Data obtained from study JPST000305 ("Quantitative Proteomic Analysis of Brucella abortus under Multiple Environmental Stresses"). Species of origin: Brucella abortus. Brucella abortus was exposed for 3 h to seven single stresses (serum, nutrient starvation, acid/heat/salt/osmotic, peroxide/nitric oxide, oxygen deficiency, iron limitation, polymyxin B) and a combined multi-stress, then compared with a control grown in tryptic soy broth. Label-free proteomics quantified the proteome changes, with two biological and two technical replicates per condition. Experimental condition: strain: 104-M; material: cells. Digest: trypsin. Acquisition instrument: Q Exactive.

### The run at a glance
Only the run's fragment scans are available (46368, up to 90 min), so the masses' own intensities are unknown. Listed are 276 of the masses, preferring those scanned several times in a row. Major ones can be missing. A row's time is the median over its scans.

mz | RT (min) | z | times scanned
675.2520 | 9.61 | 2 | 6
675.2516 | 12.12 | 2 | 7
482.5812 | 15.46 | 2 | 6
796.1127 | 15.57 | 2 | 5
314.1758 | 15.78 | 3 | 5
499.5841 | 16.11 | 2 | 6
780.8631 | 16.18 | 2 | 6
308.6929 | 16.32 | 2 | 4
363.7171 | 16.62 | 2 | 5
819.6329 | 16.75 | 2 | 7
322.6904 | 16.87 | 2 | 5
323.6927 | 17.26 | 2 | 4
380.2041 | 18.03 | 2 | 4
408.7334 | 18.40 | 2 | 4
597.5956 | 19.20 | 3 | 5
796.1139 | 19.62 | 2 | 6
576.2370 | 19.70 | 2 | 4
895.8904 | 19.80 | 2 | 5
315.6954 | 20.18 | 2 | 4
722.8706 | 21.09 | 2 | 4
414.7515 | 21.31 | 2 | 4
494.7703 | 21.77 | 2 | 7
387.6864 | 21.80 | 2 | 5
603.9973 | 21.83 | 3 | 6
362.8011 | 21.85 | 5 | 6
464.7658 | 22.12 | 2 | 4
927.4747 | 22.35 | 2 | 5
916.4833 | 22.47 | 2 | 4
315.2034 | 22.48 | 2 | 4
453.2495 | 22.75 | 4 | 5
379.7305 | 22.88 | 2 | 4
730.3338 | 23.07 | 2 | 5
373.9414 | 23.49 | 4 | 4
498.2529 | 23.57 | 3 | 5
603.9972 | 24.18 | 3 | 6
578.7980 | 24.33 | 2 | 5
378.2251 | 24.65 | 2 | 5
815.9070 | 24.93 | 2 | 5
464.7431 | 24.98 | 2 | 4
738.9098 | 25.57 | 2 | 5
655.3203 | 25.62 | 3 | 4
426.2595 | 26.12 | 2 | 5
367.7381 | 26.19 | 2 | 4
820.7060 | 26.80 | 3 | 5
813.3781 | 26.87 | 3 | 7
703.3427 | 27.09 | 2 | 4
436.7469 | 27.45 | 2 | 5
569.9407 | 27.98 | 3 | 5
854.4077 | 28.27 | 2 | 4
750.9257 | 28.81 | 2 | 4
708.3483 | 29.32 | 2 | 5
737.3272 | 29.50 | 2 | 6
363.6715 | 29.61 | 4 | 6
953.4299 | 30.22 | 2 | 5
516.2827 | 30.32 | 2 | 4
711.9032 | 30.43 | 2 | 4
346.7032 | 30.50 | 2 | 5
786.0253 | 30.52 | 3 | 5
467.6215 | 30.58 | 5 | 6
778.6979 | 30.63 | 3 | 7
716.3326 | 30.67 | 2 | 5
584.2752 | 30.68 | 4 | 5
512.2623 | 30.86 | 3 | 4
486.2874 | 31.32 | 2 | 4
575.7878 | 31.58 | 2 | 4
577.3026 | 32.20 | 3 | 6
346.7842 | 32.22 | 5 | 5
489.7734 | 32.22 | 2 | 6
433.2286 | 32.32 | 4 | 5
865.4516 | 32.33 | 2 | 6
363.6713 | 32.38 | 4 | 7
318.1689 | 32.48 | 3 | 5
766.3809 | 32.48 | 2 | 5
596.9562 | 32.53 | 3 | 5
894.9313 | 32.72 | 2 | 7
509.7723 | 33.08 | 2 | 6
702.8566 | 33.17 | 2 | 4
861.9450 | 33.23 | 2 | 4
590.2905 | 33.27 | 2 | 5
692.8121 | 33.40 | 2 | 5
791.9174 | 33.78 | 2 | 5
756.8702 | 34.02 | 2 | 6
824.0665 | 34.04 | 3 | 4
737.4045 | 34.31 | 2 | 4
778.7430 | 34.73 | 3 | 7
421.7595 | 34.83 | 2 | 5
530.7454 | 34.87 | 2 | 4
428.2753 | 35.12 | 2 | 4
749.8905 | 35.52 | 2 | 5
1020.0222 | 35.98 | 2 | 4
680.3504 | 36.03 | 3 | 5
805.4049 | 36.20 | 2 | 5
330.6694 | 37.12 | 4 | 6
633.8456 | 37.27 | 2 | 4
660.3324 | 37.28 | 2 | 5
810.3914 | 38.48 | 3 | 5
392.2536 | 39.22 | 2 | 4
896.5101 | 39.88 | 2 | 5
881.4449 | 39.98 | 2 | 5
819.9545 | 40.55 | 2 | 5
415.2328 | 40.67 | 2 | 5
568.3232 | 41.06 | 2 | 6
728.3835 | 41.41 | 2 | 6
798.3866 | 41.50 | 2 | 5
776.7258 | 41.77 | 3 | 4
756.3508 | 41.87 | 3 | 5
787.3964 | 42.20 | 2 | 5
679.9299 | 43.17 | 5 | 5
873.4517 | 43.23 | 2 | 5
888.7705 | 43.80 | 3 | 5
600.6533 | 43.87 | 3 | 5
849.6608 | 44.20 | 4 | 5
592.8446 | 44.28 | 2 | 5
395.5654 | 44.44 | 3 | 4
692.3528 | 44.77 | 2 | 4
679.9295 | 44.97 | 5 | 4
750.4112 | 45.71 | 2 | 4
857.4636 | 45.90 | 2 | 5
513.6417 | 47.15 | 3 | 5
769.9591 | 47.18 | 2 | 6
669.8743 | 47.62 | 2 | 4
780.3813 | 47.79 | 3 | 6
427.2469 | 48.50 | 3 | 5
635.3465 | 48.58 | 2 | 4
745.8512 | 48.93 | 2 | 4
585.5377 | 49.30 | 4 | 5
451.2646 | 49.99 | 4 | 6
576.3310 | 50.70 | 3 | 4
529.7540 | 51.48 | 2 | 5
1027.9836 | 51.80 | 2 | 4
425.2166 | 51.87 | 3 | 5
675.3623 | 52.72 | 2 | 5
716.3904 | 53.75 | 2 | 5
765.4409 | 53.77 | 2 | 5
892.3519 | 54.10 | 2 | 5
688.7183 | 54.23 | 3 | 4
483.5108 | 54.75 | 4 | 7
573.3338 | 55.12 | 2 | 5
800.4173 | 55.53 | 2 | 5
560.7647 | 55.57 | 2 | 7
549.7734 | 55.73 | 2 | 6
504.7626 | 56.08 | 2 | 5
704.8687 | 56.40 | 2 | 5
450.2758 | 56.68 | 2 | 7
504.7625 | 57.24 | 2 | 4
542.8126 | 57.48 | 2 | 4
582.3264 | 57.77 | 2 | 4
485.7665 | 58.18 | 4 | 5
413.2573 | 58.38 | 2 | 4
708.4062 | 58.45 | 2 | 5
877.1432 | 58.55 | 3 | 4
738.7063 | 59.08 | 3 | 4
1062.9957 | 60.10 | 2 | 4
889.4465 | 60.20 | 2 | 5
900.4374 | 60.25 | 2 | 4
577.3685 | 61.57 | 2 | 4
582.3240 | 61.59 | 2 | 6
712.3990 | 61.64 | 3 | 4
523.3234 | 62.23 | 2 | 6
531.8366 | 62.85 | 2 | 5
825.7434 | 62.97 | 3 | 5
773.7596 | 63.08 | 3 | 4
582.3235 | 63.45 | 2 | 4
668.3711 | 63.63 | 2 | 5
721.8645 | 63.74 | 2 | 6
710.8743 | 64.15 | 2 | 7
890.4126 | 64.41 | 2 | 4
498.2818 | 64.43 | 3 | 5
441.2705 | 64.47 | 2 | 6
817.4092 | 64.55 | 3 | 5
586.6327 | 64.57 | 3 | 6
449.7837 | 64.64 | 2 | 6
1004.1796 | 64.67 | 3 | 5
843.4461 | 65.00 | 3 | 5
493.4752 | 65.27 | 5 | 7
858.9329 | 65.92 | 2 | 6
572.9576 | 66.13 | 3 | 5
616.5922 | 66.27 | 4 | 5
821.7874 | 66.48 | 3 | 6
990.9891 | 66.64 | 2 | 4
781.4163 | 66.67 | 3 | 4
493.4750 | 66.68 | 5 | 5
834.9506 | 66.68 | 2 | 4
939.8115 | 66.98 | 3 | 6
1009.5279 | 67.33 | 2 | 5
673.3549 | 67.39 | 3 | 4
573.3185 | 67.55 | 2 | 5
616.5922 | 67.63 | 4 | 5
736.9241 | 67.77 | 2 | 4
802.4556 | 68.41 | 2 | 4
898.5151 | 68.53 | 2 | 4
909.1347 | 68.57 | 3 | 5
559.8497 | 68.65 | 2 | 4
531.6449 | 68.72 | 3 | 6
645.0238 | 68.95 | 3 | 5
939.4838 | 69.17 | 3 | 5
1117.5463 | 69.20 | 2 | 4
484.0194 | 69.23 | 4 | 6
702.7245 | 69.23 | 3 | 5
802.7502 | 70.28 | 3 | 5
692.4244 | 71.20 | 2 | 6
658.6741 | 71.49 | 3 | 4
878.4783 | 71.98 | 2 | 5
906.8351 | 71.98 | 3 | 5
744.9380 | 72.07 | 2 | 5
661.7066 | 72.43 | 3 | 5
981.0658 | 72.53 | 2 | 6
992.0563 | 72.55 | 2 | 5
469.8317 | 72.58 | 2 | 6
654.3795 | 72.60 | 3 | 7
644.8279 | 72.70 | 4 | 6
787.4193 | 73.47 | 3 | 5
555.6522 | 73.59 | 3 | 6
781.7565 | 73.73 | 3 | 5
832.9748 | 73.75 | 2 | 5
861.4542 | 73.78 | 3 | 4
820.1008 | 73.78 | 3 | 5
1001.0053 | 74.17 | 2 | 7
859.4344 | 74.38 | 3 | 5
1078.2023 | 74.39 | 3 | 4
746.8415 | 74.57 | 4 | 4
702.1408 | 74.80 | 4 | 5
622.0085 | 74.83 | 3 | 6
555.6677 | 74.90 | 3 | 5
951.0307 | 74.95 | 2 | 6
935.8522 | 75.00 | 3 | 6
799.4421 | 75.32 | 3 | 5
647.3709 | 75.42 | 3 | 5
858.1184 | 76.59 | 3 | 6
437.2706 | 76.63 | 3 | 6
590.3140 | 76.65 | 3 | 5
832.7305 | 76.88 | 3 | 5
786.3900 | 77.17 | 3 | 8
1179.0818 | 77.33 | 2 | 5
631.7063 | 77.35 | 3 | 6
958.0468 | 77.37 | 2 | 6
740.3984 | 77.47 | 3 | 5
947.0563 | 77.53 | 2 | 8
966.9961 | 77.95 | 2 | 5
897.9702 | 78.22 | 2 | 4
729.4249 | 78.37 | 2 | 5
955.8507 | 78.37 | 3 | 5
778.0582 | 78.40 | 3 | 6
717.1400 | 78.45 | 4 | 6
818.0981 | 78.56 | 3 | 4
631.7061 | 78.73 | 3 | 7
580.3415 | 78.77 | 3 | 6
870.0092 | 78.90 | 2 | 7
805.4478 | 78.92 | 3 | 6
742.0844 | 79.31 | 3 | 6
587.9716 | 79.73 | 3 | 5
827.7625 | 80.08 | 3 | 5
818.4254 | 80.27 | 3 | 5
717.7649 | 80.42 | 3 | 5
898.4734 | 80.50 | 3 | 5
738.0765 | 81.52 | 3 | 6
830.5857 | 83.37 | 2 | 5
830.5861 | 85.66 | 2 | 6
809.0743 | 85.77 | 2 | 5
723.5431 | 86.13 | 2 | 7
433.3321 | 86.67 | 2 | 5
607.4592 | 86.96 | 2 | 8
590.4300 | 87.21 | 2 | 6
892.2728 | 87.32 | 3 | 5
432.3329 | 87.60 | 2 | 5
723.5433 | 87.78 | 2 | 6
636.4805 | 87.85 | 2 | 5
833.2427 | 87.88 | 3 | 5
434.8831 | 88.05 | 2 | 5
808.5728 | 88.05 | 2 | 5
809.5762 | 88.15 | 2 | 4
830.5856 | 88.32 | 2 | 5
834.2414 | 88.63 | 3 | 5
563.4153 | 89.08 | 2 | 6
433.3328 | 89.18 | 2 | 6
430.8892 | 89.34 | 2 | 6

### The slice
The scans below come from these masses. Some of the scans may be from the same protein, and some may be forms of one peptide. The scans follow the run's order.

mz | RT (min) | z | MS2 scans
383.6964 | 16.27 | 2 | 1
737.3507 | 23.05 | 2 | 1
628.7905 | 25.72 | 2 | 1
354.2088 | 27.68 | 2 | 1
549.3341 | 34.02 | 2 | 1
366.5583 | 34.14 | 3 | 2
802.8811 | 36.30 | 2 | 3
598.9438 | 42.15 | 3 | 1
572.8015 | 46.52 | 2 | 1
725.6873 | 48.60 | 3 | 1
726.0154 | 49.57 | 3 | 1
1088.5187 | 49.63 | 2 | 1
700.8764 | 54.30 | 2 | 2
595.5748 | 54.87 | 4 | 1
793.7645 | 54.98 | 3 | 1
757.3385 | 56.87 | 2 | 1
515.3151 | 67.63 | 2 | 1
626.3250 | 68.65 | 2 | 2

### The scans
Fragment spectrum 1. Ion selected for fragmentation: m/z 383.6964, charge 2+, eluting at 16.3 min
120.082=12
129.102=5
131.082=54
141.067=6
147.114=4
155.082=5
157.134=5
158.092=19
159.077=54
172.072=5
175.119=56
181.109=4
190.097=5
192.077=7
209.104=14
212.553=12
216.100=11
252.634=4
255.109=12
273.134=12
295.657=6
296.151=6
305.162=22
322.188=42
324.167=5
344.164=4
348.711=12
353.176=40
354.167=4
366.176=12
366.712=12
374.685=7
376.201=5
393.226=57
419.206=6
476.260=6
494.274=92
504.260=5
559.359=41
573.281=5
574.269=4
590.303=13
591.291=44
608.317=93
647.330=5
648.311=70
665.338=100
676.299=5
Plausible peptides:
  TGNTAFR (confidence 99%)
Fragment matches: 175.12 (y1) | 322.19 (y2) | 393.23 (y3) | 494.27 (y4) | 608.32 (y5) | 665.34 (y6) | 159.08 (b2) | 158.09 (y1-NH3) | 305.16 (y2-NH3) | 376.20 (y3-NH3) | 476.26 (y4-H2O) | 590.30 (y5-H2O) | 591.29 (y5-NH3) | 295.66 (y5-H2O 2+) | 296.15 (y5-NH3 2+) | 647.33 (y6-H2O) | 648.31 (y6-NH3) | 324.17 (y6-H2O 2+) | 141.07 (b2-H2O) | 255.11 (b3-H2O) | 574.27 (b6-H2O) | 131.08 (a2) | 172.07 (int(GN)) | 216.10 (int(NT)) | 120.08 (F immonium)

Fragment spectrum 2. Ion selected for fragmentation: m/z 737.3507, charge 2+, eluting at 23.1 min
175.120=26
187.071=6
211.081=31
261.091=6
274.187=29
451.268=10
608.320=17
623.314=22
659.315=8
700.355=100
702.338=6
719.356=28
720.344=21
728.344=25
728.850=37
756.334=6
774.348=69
Plausible peptides:
  EMIERDPAHYGR (confidence 90%)
Fragment matches: 175.12 (y1) | 700.36 (y6) | 261.09 (b2) | 659.32 (b5) | 774.35 (b6) | 756.33 (b6-H2O) | 728.34 (prec-H2O 2+) | 728.85 (prec-H2O 2+ isotope)

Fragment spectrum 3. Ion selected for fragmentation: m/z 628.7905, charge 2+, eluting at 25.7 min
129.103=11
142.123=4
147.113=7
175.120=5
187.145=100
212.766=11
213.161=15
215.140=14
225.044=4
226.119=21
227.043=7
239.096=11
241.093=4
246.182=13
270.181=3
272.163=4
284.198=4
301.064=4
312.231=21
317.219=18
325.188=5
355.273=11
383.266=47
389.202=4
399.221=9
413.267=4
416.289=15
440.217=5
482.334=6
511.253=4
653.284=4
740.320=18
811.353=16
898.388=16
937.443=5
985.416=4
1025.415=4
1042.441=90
Plausible peptides:
  TIGSSASNGC(cam)FR (confidence 99%)
Fragment matches: 175.12 (y1) | 653.28 (y5) | 740.32 (y6) | 811.35 (y7) | 898.39 (y8) | 985.42 (y9) | 1042.44 (y10) | 215.14 (b2) | 272.16 (b3) | 1025.42 (y10-NH3) | 187.15 (a2)

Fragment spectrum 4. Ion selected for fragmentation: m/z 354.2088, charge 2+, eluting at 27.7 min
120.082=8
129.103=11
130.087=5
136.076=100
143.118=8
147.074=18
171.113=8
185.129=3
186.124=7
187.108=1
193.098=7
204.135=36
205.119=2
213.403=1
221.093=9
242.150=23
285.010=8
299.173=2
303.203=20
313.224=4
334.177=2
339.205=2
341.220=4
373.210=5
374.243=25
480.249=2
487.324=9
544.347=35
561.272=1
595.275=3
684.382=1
Plausible peptides:
  YGIAVGK (confidence 99%)
Fragment matches: 204.14 (y2) | 303.20 (y3) | 374.24 (y4) | 487.32 (y5) | 544.35 (y6) | 221.09 (b2) | 334.18 (b3) | 129.10 (y1-H2O) | 130.09 (y1-NH3) | 186.12 (y2-H2O) | 187.11 (y2-NH3) | 193.10 (a2) | 143.12 (int(GI-CO)) | 171.11 (int(GI)) | 185.13 (int(IA)) | 242.15 (int(GIA)) | 341.22 (int(GIAV)) | 136.08 (Y immonium)

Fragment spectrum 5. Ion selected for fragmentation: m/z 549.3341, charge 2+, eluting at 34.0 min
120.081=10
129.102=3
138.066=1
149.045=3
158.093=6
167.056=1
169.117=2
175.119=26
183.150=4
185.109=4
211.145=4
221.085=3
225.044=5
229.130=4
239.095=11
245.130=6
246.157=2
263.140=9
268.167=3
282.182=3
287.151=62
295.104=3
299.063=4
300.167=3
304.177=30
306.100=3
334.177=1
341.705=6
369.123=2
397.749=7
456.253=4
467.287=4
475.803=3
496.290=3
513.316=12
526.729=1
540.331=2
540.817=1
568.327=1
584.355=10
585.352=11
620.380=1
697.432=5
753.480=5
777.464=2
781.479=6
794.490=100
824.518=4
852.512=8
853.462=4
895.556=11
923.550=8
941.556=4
Plausible peptides:
  FRPLAPVAAR (confidence 99%)
Fragment matches: 175.12 (y1) | 246.16 (y2) | 513.32 (y5) | 584.36 (y6) | 697.43 (y7) | 794.49 (y8) | 397.75 (y8 2+) | 475.80 (y9 2+) | 304.18 (b2) | 585.35 (b5) | 341.71 (b6 2+) | 781.48 (b7) | 852.51 (b8) | 923.55 (b9) | 158.09 (y1-NH3) | 229.13 (y2-NH3) | 300.17 (y3-NH3) | 496.29 (y5-NH3) | 777.46 (y8-NH3) | 467.29 (y9-NH3 2+) | 287.15 (b2-NH3) | 568.33 (b5-NH3) | 753.48 (a7) | 824.52 (a8) | 895.56 (a9) | 540.33 (prec-H2O 2+) | 540.82 (prec-NH3 2+) | 183.15 (int(PL-CO)) | 211.15 (int(PL)) | 268.17 (int(APV)) | 282.18 (int(PLA)) | 120.08 (F immonium)

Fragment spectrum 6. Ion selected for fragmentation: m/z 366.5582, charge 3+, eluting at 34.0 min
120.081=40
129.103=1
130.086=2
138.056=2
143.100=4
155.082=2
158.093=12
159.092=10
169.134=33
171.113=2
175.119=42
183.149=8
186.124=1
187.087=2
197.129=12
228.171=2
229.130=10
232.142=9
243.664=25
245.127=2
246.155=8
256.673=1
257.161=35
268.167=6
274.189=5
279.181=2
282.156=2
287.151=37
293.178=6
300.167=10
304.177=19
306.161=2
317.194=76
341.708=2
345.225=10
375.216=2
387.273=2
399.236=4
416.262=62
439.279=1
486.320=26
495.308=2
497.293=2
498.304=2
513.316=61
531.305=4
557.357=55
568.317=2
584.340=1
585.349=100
Same neutral mass as scan 5, at another charge and at about the same time. The peaks in common include that scan's b2, b5, b6 2+, y1, y2 and y5.
Plausible peptides:
  FRPLAPVAAR (confidence 99%)
Fragment matches: 175.12 (y1) | 246.16 (y2) | 317.19 (y3) | 416.26 (y4) | 513.32 (y5) | 257.16 (y5 2+) | 304.18 (b2) | 585.35 (b5) | 293.18 (b5 2+) | 341.71 (b6 2+) | 158.09 (y1-NH3) | 229.13 (y2-NH3) | 300.17 (y3-NH3) | 399.24 (y4-NH3) | 287.15 (b2-NH3) | 497.29 (b4-NH3) | 568.32 (b5-NH3) | 557.36 (a5) | 169.13 (int(PV-CO)) | 171.11 (int(VA)) | 197.13 (int(PV)) | 268.17 (int(APV)) | 120.08 (F immonium)

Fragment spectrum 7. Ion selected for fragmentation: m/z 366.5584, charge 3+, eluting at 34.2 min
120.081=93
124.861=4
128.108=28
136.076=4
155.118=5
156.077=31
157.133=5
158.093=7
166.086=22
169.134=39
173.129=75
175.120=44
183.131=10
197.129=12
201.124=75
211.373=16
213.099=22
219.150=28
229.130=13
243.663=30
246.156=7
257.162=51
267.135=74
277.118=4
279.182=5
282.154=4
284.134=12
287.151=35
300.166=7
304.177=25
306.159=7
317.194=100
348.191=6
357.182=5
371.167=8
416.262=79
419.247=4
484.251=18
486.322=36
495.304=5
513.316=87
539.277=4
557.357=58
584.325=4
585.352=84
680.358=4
The same neutral mass as scan 5, at another charge and at about the same time. Recurring here: scan 5's b2, b5, y1, y2 and y5.
Plausible peptides:
  FRPLAPVAAR (confidence 99%)
Fragment matches: 175.12 (y1) | 246.16 (y2) | 317.19 (y3) | 416.26 (y4) | 513.32 (y5) | 257.16 (y5 2+) | 304.18 (b2) | 585.35 (b5) | 158.09 (y1-NH3) | 229.13 (y2-NH3) | 300.17 (y3-NH3) | 287.15 (b2-NH3) | 557.36 (a5) | 169.13 (int(PV-CO)) | 197.13 (int(PV)) | 120.08 (F immonium)

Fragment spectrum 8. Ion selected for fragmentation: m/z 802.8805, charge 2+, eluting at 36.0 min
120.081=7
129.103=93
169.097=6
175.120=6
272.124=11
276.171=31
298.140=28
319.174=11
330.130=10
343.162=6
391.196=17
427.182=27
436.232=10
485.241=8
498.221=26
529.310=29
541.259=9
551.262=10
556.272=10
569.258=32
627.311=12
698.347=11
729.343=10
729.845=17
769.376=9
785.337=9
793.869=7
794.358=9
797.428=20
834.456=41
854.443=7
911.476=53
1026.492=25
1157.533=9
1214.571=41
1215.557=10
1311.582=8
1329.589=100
Plausible peptides:
  FKN(deam)GMDGGPGNPLGSR (confidence 99%)
Fragment matches: 175.12 (y1) | 319.17 (y3) | 529.31 (y5) | 797.43 (y8) | 854.44 (y9) | 911.48 (y10) | 1026.49 (y11) | 1157.53 (y12) | 1214.57 (y13) | 1329.59 (y14) | 729.34 (y15 2+) | 276.17 (b2) | 391.20 (b3) | 1311.58 (y14-H2O) | 793.87 (prec-H2O 2+) | 794.36 (prec-NH3 2+) | 120.08 (F immonium) | 729.85 (y15 2+ isotope)

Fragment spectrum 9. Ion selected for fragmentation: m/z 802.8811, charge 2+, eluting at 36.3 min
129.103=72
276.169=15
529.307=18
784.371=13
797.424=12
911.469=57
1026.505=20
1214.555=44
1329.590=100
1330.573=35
The same precursor as scan 8 and at about the same time. Shared peaks include that scan's b2, y5, y8, y10, y11, y13 and y14.
Plausible peptides:
  FKN(deam)GMDGGPGNPLGSR (confidence 90%)
Fragment matches: 529.31 (y5) | 797.42 (y8) | 911.47 (y10) | 1026.51 (y11) | 1214.56 (y13) | 1329.59 (y14) | 276.17 (b2)

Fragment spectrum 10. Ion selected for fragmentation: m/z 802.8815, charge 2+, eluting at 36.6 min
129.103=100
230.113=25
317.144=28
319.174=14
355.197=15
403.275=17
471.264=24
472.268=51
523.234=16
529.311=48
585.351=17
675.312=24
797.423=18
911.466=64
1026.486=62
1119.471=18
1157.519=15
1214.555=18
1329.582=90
Same precursor as scan 9 and at about the same time. Shared peaks include scan 9's y5, y8, y10, y11, y13 and y14.
Plausible peptides:
  FKN(deam)GMDGGPGNPLGSR (confidence 90%)
Fragment matches: 319.17 (y3) | 529.31 (y5) | 797.42 (y8) | 911.47 (y10) | 1026.49 (y11) | 1157.52 (y12) | 1214.56 (y13) | 1329.58 (y14) | 355.20 (int(PLGS))

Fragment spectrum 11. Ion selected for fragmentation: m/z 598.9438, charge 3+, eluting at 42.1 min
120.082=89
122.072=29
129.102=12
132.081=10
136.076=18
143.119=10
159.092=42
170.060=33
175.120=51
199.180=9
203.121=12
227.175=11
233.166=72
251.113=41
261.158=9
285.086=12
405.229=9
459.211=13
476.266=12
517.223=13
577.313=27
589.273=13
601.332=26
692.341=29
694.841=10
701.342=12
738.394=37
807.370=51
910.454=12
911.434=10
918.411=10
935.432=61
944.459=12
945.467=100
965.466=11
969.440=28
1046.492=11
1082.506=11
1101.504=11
Plausible peptides: no confident match

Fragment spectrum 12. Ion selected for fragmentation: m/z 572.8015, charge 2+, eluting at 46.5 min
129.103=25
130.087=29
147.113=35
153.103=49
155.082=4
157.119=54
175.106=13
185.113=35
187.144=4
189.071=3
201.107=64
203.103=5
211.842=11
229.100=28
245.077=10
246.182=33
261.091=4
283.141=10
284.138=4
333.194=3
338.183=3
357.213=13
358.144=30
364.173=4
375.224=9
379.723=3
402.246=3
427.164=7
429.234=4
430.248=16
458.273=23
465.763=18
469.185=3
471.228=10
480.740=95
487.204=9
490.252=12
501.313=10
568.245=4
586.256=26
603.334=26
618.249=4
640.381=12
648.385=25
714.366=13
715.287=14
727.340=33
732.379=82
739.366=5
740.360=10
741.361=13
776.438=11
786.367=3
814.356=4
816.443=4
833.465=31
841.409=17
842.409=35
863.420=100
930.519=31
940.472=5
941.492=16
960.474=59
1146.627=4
Plausible peptides:
  LAPMELDEVK (confidence 99%)
Fragment matches: 147.11 (y1) | 246.18 (y2) | 375.22 (y3) | 490.25 (y4) | 603.33 (y5) | 732.38 (y6) | 863.42 (y7) | 960.47 (y8) | 480.74 (y8 2+) | 129.10 (y1-H2O) | 130.09 (y1-NH3) | 357.21 (y3-H2O) | 714.37 (y6-H2O) | 358.14 (int(PME)) | 471.23 (int(PMEL)) | 487.20 (int(ELDE)) | 586.26 (int(PMELD))

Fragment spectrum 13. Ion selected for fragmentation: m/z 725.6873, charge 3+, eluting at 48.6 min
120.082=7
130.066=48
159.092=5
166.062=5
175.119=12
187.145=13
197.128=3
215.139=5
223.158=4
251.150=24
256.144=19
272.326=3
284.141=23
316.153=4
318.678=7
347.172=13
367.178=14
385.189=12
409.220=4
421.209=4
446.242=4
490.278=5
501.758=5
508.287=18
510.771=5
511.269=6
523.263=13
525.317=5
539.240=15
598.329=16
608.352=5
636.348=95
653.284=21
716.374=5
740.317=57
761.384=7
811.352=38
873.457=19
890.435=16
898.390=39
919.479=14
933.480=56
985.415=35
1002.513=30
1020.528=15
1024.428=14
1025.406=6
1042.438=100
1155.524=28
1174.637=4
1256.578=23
Against scan 3, the neutral mass is about 918.47 Da heavier. Shared peaks include scan 3's y1, y5, y6, y7, y8, y9 and y10.
Plausible peptides:
  IHGTVQPWTIGSSASNGC(cam)FR (confidence 99%)
Fragment matches: 175.12 (y1) | 539.24 (y4) | 653.28 (y5) | 740.32 (y6) | 811.35 (y7) | 898.39 (y8) | 985.42 (y9) | 1042.44 (y10) | 1155.52 (y11) | 1256.58 (y12) | 251.15 (b2) | 409.22 (b4) | 508.29 (b5) | 636.35 (b6) | 318.68 (b6 2+) | 919.48 (b8) | 1020.53 (b9) | 510.77 (b9 2+) | 1024.43 (y10-H2O) | 1025.41 (y10-NH3) | 490.28 (b5-H2O) | 716.37 (b7-NH3) | 1002.51 (b9-H2O) | 501.76 (b9-H2O 2+) | 223.16 (a2) | 608.35 (a6) | 187.15 (int(TI-CO)) | 197.13 (int(TI-H2O)) | 215.14 (int(TI)) | 256.14 (int(PW-CO)) | 284.14 (int(PW)) | 367.18 (int(PWT-H2O)) | 385.19 (int(PWT)) | 511.27 (int(VQPW)) | 120.08 (F immonium) | 159.09 (W immonium)

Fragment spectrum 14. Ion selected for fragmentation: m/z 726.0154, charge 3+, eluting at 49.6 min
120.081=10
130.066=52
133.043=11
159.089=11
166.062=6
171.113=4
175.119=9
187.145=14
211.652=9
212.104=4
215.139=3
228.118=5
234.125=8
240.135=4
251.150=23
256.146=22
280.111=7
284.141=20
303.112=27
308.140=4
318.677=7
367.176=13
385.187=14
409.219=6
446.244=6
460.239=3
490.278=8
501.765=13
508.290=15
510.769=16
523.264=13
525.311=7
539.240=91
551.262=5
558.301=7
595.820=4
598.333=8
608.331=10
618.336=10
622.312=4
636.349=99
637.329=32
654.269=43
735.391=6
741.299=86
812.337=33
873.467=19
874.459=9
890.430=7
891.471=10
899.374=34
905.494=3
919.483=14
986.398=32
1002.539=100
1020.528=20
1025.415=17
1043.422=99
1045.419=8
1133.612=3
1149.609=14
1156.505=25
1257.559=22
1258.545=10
Relative to scan 13, this peptide measures about 0.98 Da heavier. Shared peaks include that scan's b5, b6, b6 2+, b8, b9, b9 2+, y1 and y4. Moved by the same mass: scan 13's y5 to 654.27, y6 to 741.30, y7 to 812.34, y8 to 899.37, y9 to 986.40.
Plausible peptides:
  IHGTVQPWTIGSSASN(deam)GC(cam)FR (confidence 99%)
Fragment matches: 175.12 (y1) | 539.24 (y4) | 654.27 (y5) | 741.30 (y6) | 812.34 (y7) | 899.37 (y8) | 986.40 (y9) | 1043.42 (y10) | 1156.51 (y11) | 1257.56 (y12) | 251.15 (b2) | 409.22 (b4) | 508.29 (b5) | 636.35 (b6) | 318.68 (b6 2+) | 919.48 (b8) | 460.24 (b8 2+) | 1020.53 (b9) | 510.77 (b9 2+) | 1133.61 (b10) | 595.82 (b11 2+) | 1025.42 (y10-H2O) | 490.28 (b5-H2O) | 618.34 (b6-H2O) | 501.77 (b9-H2O 2+) | 558.30 (b10-H2O 2+) | 171.11 (int(IG)) | 187.15 (int(TI-CO)) | 215.14 (int(TI)) | 256.15 (int(PW-CO)) | 284.14 (int(PW)) | 367.18 (int(PWT-H2O)) | 385.19 (int(PWT)) | 120.08 (F immonium) | 133.04 (C(cam) immonium)

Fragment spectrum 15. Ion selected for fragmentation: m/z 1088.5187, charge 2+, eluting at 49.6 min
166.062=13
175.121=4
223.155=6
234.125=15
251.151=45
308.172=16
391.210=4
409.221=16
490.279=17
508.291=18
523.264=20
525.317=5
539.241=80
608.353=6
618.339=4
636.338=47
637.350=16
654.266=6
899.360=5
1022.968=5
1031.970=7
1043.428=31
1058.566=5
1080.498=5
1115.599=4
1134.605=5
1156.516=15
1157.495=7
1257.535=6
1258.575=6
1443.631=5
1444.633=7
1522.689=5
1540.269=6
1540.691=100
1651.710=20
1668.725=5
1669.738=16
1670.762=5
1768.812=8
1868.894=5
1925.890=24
Same neutral mass as scan 14, in a different charge state and at about the same time. Shared peaks include scan 14's b6, y1, y4, y5, y8, y10, y11 and y12.
Plausible peptides:
  IHGTVQPWTIGSSASN(deam)GC(cam)FR (confidence 99%)
Fragment matches: 175.12 (y1) | 539.24 (y4) | 654.27 (y5) | 899.36 (y8) | 1043.43 (y10) | 1156.52 (y11) | 1257.54 (y12) | 1443.63 (y13) | 1540.69 (y14) | 1668.73 (y15) | 1868.89 (y17) | 1925.89 (y18) | 1031.97 (y19 2+) | 251.15 (b2) | 308.17 (b3) | 409.22 (b4) | 508.29 (b5) | 636.34 (b6) | 1522.69 (y14-H2O) | 1651.71 (y15-NH3) | 1022.97 (y19-H2O 2+) | 391.21 (b4-H2O) | 490.28 (b5-H2O) | 618.34 (b6-H2O) | 1115.60 (b10-H2O) | 223.16 (a2) | 608.35 (a6) | 1444.63 (y13 isotope)

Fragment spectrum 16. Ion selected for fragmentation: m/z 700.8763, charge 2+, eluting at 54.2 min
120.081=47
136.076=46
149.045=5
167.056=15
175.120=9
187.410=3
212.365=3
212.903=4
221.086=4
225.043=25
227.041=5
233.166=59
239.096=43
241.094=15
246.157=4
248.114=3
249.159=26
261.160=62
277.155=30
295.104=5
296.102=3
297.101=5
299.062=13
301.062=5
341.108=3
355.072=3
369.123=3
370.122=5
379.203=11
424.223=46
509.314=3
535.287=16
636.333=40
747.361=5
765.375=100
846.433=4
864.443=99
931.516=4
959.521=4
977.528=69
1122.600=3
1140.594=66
Plausible peptides:
  FLYLVETSTTAR (confidence 99%)
Fragment matches: 175.12 (y1) | 246.16 (y2) | 535.29 (y5) | 636.33 (y6) | 765.38 (y7) | 864.44 (y8) | 977.53 (y9) | 1140.59 (y10) | 261.16 (b2) | 424.22 (b3) | 747.36 (y7-H2O) | 846.43 (y8-H2O) | 959.52 (y9-H2O) | 233.17 (a2) | 249.16 (int(LY-CO)) | 277.16 (int(LY)) | 120.08 (F immonium) | 136.08 (Y immonium)

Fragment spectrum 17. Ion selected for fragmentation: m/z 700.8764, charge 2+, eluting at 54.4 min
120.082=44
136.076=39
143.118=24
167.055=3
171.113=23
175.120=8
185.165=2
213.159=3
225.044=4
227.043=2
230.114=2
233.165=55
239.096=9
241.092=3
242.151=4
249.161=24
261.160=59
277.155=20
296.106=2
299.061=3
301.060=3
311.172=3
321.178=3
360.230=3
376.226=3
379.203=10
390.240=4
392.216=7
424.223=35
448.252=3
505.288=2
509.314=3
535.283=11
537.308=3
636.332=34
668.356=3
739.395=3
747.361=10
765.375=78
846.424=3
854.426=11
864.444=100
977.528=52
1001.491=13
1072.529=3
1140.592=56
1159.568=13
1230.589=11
Same precursor as scan 16 and at about the same time. The peaks in common include scan 16's b3, y1, y5, y6, y7, y8, y9 and y10.
Plausible peptides:
  FLYLVETSTTAR (confidence 99%)
Fragment matches: 175.12 (y1) | 448.25 (y4) | 535.28 (y5) | 636.33 (y6) | 765.38 (y7) | 864.44 (y8) | 977.53 (y9) | 1140.59 (y10) | 261.16 (b2) | 424.22 (b3) | 537.31 (b4) | 747.36 (y7-H2O) | 233.17 (a2) | 509.31 (a4) | 185.17 (int(LV-CO)) | 213.16 (int(LV)) | 249.16 (int(LY-CO)) | 277.16 (int(LY)) | 376.23 (int(YLV)) | 390.24 (int(LYL)) | 120.08 (F immonium) | 136.08 (Y immonium)

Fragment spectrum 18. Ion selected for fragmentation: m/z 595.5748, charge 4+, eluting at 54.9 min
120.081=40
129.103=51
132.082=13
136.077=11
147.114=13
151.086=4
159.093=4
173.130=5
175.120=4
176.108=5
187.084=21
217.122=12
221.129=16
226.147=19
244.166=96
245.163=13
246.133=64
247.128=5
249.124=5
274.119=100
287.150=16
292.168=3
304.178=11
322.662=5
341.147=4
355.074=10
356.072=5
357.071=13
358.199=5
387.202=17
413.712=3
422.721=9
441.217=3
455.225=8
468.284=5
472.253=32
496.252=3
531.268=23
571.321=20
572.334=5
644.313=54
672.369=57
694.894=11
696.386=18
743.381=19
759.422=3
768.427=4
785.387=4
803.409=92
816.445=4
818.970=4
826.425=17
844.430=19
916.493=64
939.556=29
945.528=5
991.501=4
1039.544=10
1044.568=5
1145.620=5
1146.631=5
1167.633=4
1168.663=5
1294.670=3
Plausible peptides:
  FRPQDVTFTGYKPGTIVIDPK (confidence 90%)
Fragment matches: 147.11 (y1) | 244.17 (y2) | 939.56 (y9) | 694.89 (y13 2+) | 768.43 (y14 2+) | 304.18 (b2) | 644.31 (b5) | 322.66 (b5 2+) | 743.38 (b6) | 844.43 (b7) | 422.72 (b7 2+) | 991.50 (b8) | 496.25 (b8 2+) | 129.10 (y1-H2O) | 759.42 (y14-H2O 2+) | 287.15 (b2-NH3) | 826.43 (b7-H2O) | 413.71 (b7-H2O 2+) | 341.15 (int(PQD)) | 468.28 (int(PGTIV)) | 120.08 (F immonium) | 136.08 (Y immonium)

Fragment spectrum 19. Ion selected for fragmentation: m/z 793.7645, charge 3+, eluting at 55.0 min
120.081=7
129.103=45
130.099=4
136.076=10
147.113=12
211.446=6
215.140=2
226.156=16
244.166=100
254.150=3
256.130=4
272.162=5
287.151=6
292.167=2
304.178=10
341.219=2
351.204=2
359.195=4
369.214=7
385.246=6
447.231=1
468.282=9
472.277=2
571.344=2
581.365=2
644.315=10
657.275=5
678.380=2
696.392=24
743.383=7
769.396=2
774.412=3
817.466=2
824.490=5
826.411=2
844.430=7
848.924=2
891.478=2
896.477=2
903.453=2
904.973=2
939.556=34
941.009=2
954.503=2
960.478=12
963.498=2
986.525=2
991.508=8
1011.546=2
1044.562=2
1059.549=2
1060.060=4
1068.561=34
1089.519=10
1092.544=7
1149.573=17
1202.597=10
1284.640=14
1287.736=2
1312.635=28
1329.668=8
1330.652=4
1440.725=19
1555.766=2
Same neutral mass as scan 18, at another charge and at about the same time. Recurring here: scan 18's b2, b5, b6, b7, b8, y1, y2 and y9.
Plausible peptides:
  FRPQDVTFTGYKPGTIVIDPK (confidence 99%)
Fragment matches: 147.11 (y1) | 244.17 (y2) | 359.20 (y3) | 472.28 (y4) | 571.34 (y5) | 939.56 (y9) | 1287.74 (y12) | 304.18 (b2) | 644.32 (b5) | 743.38 (b6) | 844.43 (b7) | 991.51 (b8) | 1092.54 (b9) | 1149.57 (b10) | 1312.64 (b11) | 1440.73 (b12) | 769.40 (b13 2+) | 904.97 (b16 2+) | 954.50 (b17 2+) | 1068.56 (b19 2+) | 129.10 (y1-H2O) | 226.16 (y2-H2O) | 824.49 (y8-H2O) | 287.15 (b2-NH3) | 826.41 (b7-H2O) | 1059.55 (b19-H2O 2+) | 1060.06 (b19-NH3 2+) | 1284.64 (a11) | 215.14 (int(TI)) | 254.15 (int(GTI-H2O)) | 256.13 (int(PGT)) | 272.16 (int(GTI)) | 292.17 (int(YK)) | 369.21 (int(PGTI)) | 468.28 (int(PGTIV)) | 581.37 (int(PGTIVI)) | 120.08 (F immonium) | 136.08 (Y immonium)

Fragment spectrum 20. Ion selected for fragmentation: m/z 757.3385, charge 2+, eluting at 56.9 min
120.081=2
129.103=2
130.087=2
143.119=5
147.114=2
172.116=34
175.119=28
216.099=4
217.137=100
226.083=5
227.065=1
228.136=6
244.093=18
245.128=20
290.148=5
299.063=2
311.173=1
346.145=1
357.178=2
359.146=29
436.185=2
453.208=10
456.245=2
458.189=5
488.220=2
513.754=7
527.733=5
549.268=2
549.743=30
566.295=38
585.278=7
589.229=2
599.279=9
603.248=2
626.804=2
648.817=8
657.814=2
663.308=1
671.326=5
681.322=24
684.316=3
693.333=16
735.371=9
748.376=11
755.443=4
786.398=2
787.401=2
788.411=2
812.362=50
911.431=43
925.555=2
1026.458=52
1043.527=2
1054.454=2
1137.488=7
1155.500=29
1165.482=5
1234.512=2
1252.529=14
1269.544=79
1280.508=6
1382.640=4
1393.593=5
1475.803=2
Plausible peptides:
  MINEDVMDLYDR (confidence 99%)
Fragment matches: 175.12 (y1) | 290.15 (y2) | 453.21 (y3) | 566.30 (y4) | 681.32 (y5) | 812.36 (y6) | 911.43 (y7) | 1026.46 (y8) | 1155.50 (y9) | 1269.54 (y10) | 1382.64 (y11) | 488.22 (b4) | 603.25 (b5) | 436.19 (y3-NH3) | 549.27 (y4-NH3) | 663.31 (y5-H2O) | 1137.49 (y9-H2O) | 1252.53 (y10-NH3) | 217.14 (a2) | 216.10 (int(NE-CO)) | 226.08 (int(NE-H2O)) | 228.14 (int(IN)) | 244.09 (int(NE)) | 346.15 (int(DVM)) | 357.18 (int(INE)) | 458.19 (int(NEDV))

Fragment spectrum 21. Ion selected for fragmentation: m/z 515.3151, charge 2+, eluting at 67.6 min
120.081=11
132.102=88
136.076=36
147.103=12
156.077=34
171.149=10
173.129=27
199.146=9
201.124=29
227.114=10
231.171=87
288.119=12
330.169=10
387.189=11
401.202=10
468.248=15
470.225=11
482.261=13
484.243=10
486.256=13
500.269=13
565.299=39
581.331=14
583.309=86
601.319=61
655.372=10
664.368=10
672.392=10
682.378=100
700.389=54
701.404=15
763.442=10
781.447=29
Plausible peptides:
  VTLGTEVVVL (confidence 99%)
Fragment matches: 132.10 (y1) | 231.17 (y2) | 201.12 (b2) | 601.32 (b6) | 700.39 (b7) | 583.31 (b6-H2O) | 682.38 (b7-H2O) | 781.45 (b8-H2O) | 173.13 (a2) | 672.39 (a7) | 171.15 (int(VV-CO)) | 199.15 (int(VV)) | 288.12 (int(GTE)) | 330.17 (int(TEV)) | 387.19 (int(GTEV)) | 401.20 (int(LGTE))

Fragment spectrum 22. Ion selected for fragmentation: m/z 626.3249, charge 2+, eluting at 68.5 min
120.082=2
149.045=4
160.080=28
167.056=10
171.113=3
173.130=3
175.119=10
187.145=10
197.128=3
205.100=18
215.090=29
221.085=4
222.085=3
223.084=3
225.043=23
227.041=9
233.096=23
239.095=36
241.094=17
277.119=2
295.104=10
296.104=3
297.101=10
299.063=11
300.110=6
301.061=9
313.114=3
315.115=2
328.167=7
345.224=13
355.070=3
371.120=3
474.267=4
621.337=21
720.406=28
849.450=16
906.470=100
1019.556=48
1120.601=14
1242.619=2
Plausible peptides:
  MTIGEVFEGLR (confidence 99%)
Fragment matches: 175.12 (y1) | 345.22 (y3) | 474.27 (y4) | 621.34 (y5) | 720.41 (y6) | 849.45 (y7) | 906.47 (y8) | 1019.56 (y9) | 1120.60 (y10) | 233.10 (b2) | 328.17 (b3-H2O) | 205.10 (a2) | 171.11 (int(IG)) | 277.12 (int(FE)) | 120.08 (F immonium)

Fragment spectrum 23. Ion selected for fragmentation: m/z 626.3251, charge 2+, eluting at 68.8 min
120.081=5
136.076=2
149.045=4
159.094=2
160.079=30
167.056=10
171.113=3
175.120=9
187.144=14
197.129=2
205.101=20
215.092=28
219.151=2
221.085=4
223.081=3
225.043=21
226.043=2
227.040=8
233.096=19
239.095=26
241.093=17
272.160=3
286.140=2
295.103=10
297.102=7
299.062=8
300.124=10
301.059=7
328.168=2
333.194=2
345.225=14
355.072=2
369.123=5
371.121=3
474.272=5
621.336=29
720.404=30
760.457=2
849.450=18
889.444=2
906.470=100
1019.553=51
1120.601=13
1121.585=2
The same precursor as scan 22 and at about the same time. The peaks in common include that scan's y3, y4, y5, y6, y7, y8, y9 and y10.
Plausible peptides:
  MTIGEVFEGLR (confidence 99%)
Fragment matches: 175.12 (y1) | 345.23 (y3) | 474.27 (y4) | 621.34 (y5) | 720.40 (y6) | 849.45 (y7) | 906.47 (y8) | 1019.55 (y9) | 1120.60 (y10) | 233.10 (b2) | 889.44 (y8-NH3) | 328.17 (b3-H2O) | 205.10 (a2) | 171.11 (int(IG)) | 272.16 (int(TIG)) | 286.14 (int(GEV)) | 120.08 (F immonium)

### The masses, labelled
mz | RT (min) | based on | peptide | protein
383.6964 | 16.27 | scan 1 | TGNTAFR | Hypothetical membrane protein (Q57CU9)
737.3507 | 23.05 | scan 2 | EMIERDPAHYGR | L,D-TPase catalytic domain-containing protein (Q57D03)
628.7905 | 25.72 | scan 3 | TIGSSASNGC(cam)FR | L,D-TPase catalytic domain-containing protein (Q57D03)
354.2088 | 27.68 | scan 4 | YGIAVGK | L,D-TPase catalytic domain-containing protein (Q57D03)
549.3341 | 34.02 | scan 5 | FRPLAPVAAR | Hypothetical membrane protein (Q57CU9)
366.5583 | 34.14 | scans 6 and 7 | FRPLAPVAAR | Hypothetical membrane protein (Q57CU9)
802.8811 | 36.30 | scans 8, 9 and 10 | FKN(deam)GMDGGPGNPLGSR | L,D-TPase catalytic domain-containing protein (Q57D03)
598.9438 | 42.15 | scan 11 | not assigned | -
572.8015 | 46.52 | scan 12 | LAPMELDEVK | Hypothetical membrane protein (Q57CU9)
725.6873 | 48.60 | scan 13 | IHGTVQPWTIGSSASNGC(cam)FR | L,D-TPase catalytic domain-containing protein (Q57D03)
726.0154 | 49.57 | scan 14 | IHGTVQPWTIGSSASN(deam)GC(cam)FR | L,D-TPase catalytic domain-containing protein (Q57D03)
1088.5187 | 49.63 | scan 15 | IHGTVQPWTIGSSASN(deam)GC(cam)FR | L,D-TPase catalytic domain-containing protein (Q57D03)
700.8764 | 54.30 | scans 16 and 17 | FLYLVETSTTAR | L,D-TPase catalytic domain-containing protein (Q57D03)
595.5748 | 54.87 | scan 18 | FRPQDVTFTGYKPGTIVIDPK | L,D-TPase catalytic domain-containing protein (Q57D03)
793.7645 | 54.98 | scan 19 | FRPQDVTFTGYKPGTIVIDPK | L,D-TPase catalytic domain-containing protein (Q57D03)
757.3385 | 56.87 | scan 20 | MINEDVMDLYDR | L,D-TPase catalytic domain-containing protein (Q57D03)
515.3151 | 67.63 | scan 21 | VTLGTEVVVL | L,D-TPase catalytic domain-containing protein (Q57D03)
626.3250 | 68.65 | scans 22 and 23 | MTIGEVFEGLR | Hypothetical membrane protein (Q57CU9)

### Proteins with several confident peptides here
- Scans 1, 5, 6, 7, 12, 22 and 23: 4 peptides of Hypothetical membrane protein (BruAb1_1197, Q57CU9). These scans cover residues 9-18, 32-41, 421-431 and 574-580 of its 682 residues.
- Scans 2, 3, 4, 8, 9, 10, 13, 14, 15, 16, 17, 18, 19, 20 and 21: 9 peptides of L,D-TPase catalytic domain-containing protein (BruAb1_1142, Q57D03). These scans cover residues 80-100, 103-114, 116-122, 147-174 and 189-230 of its 230 residues.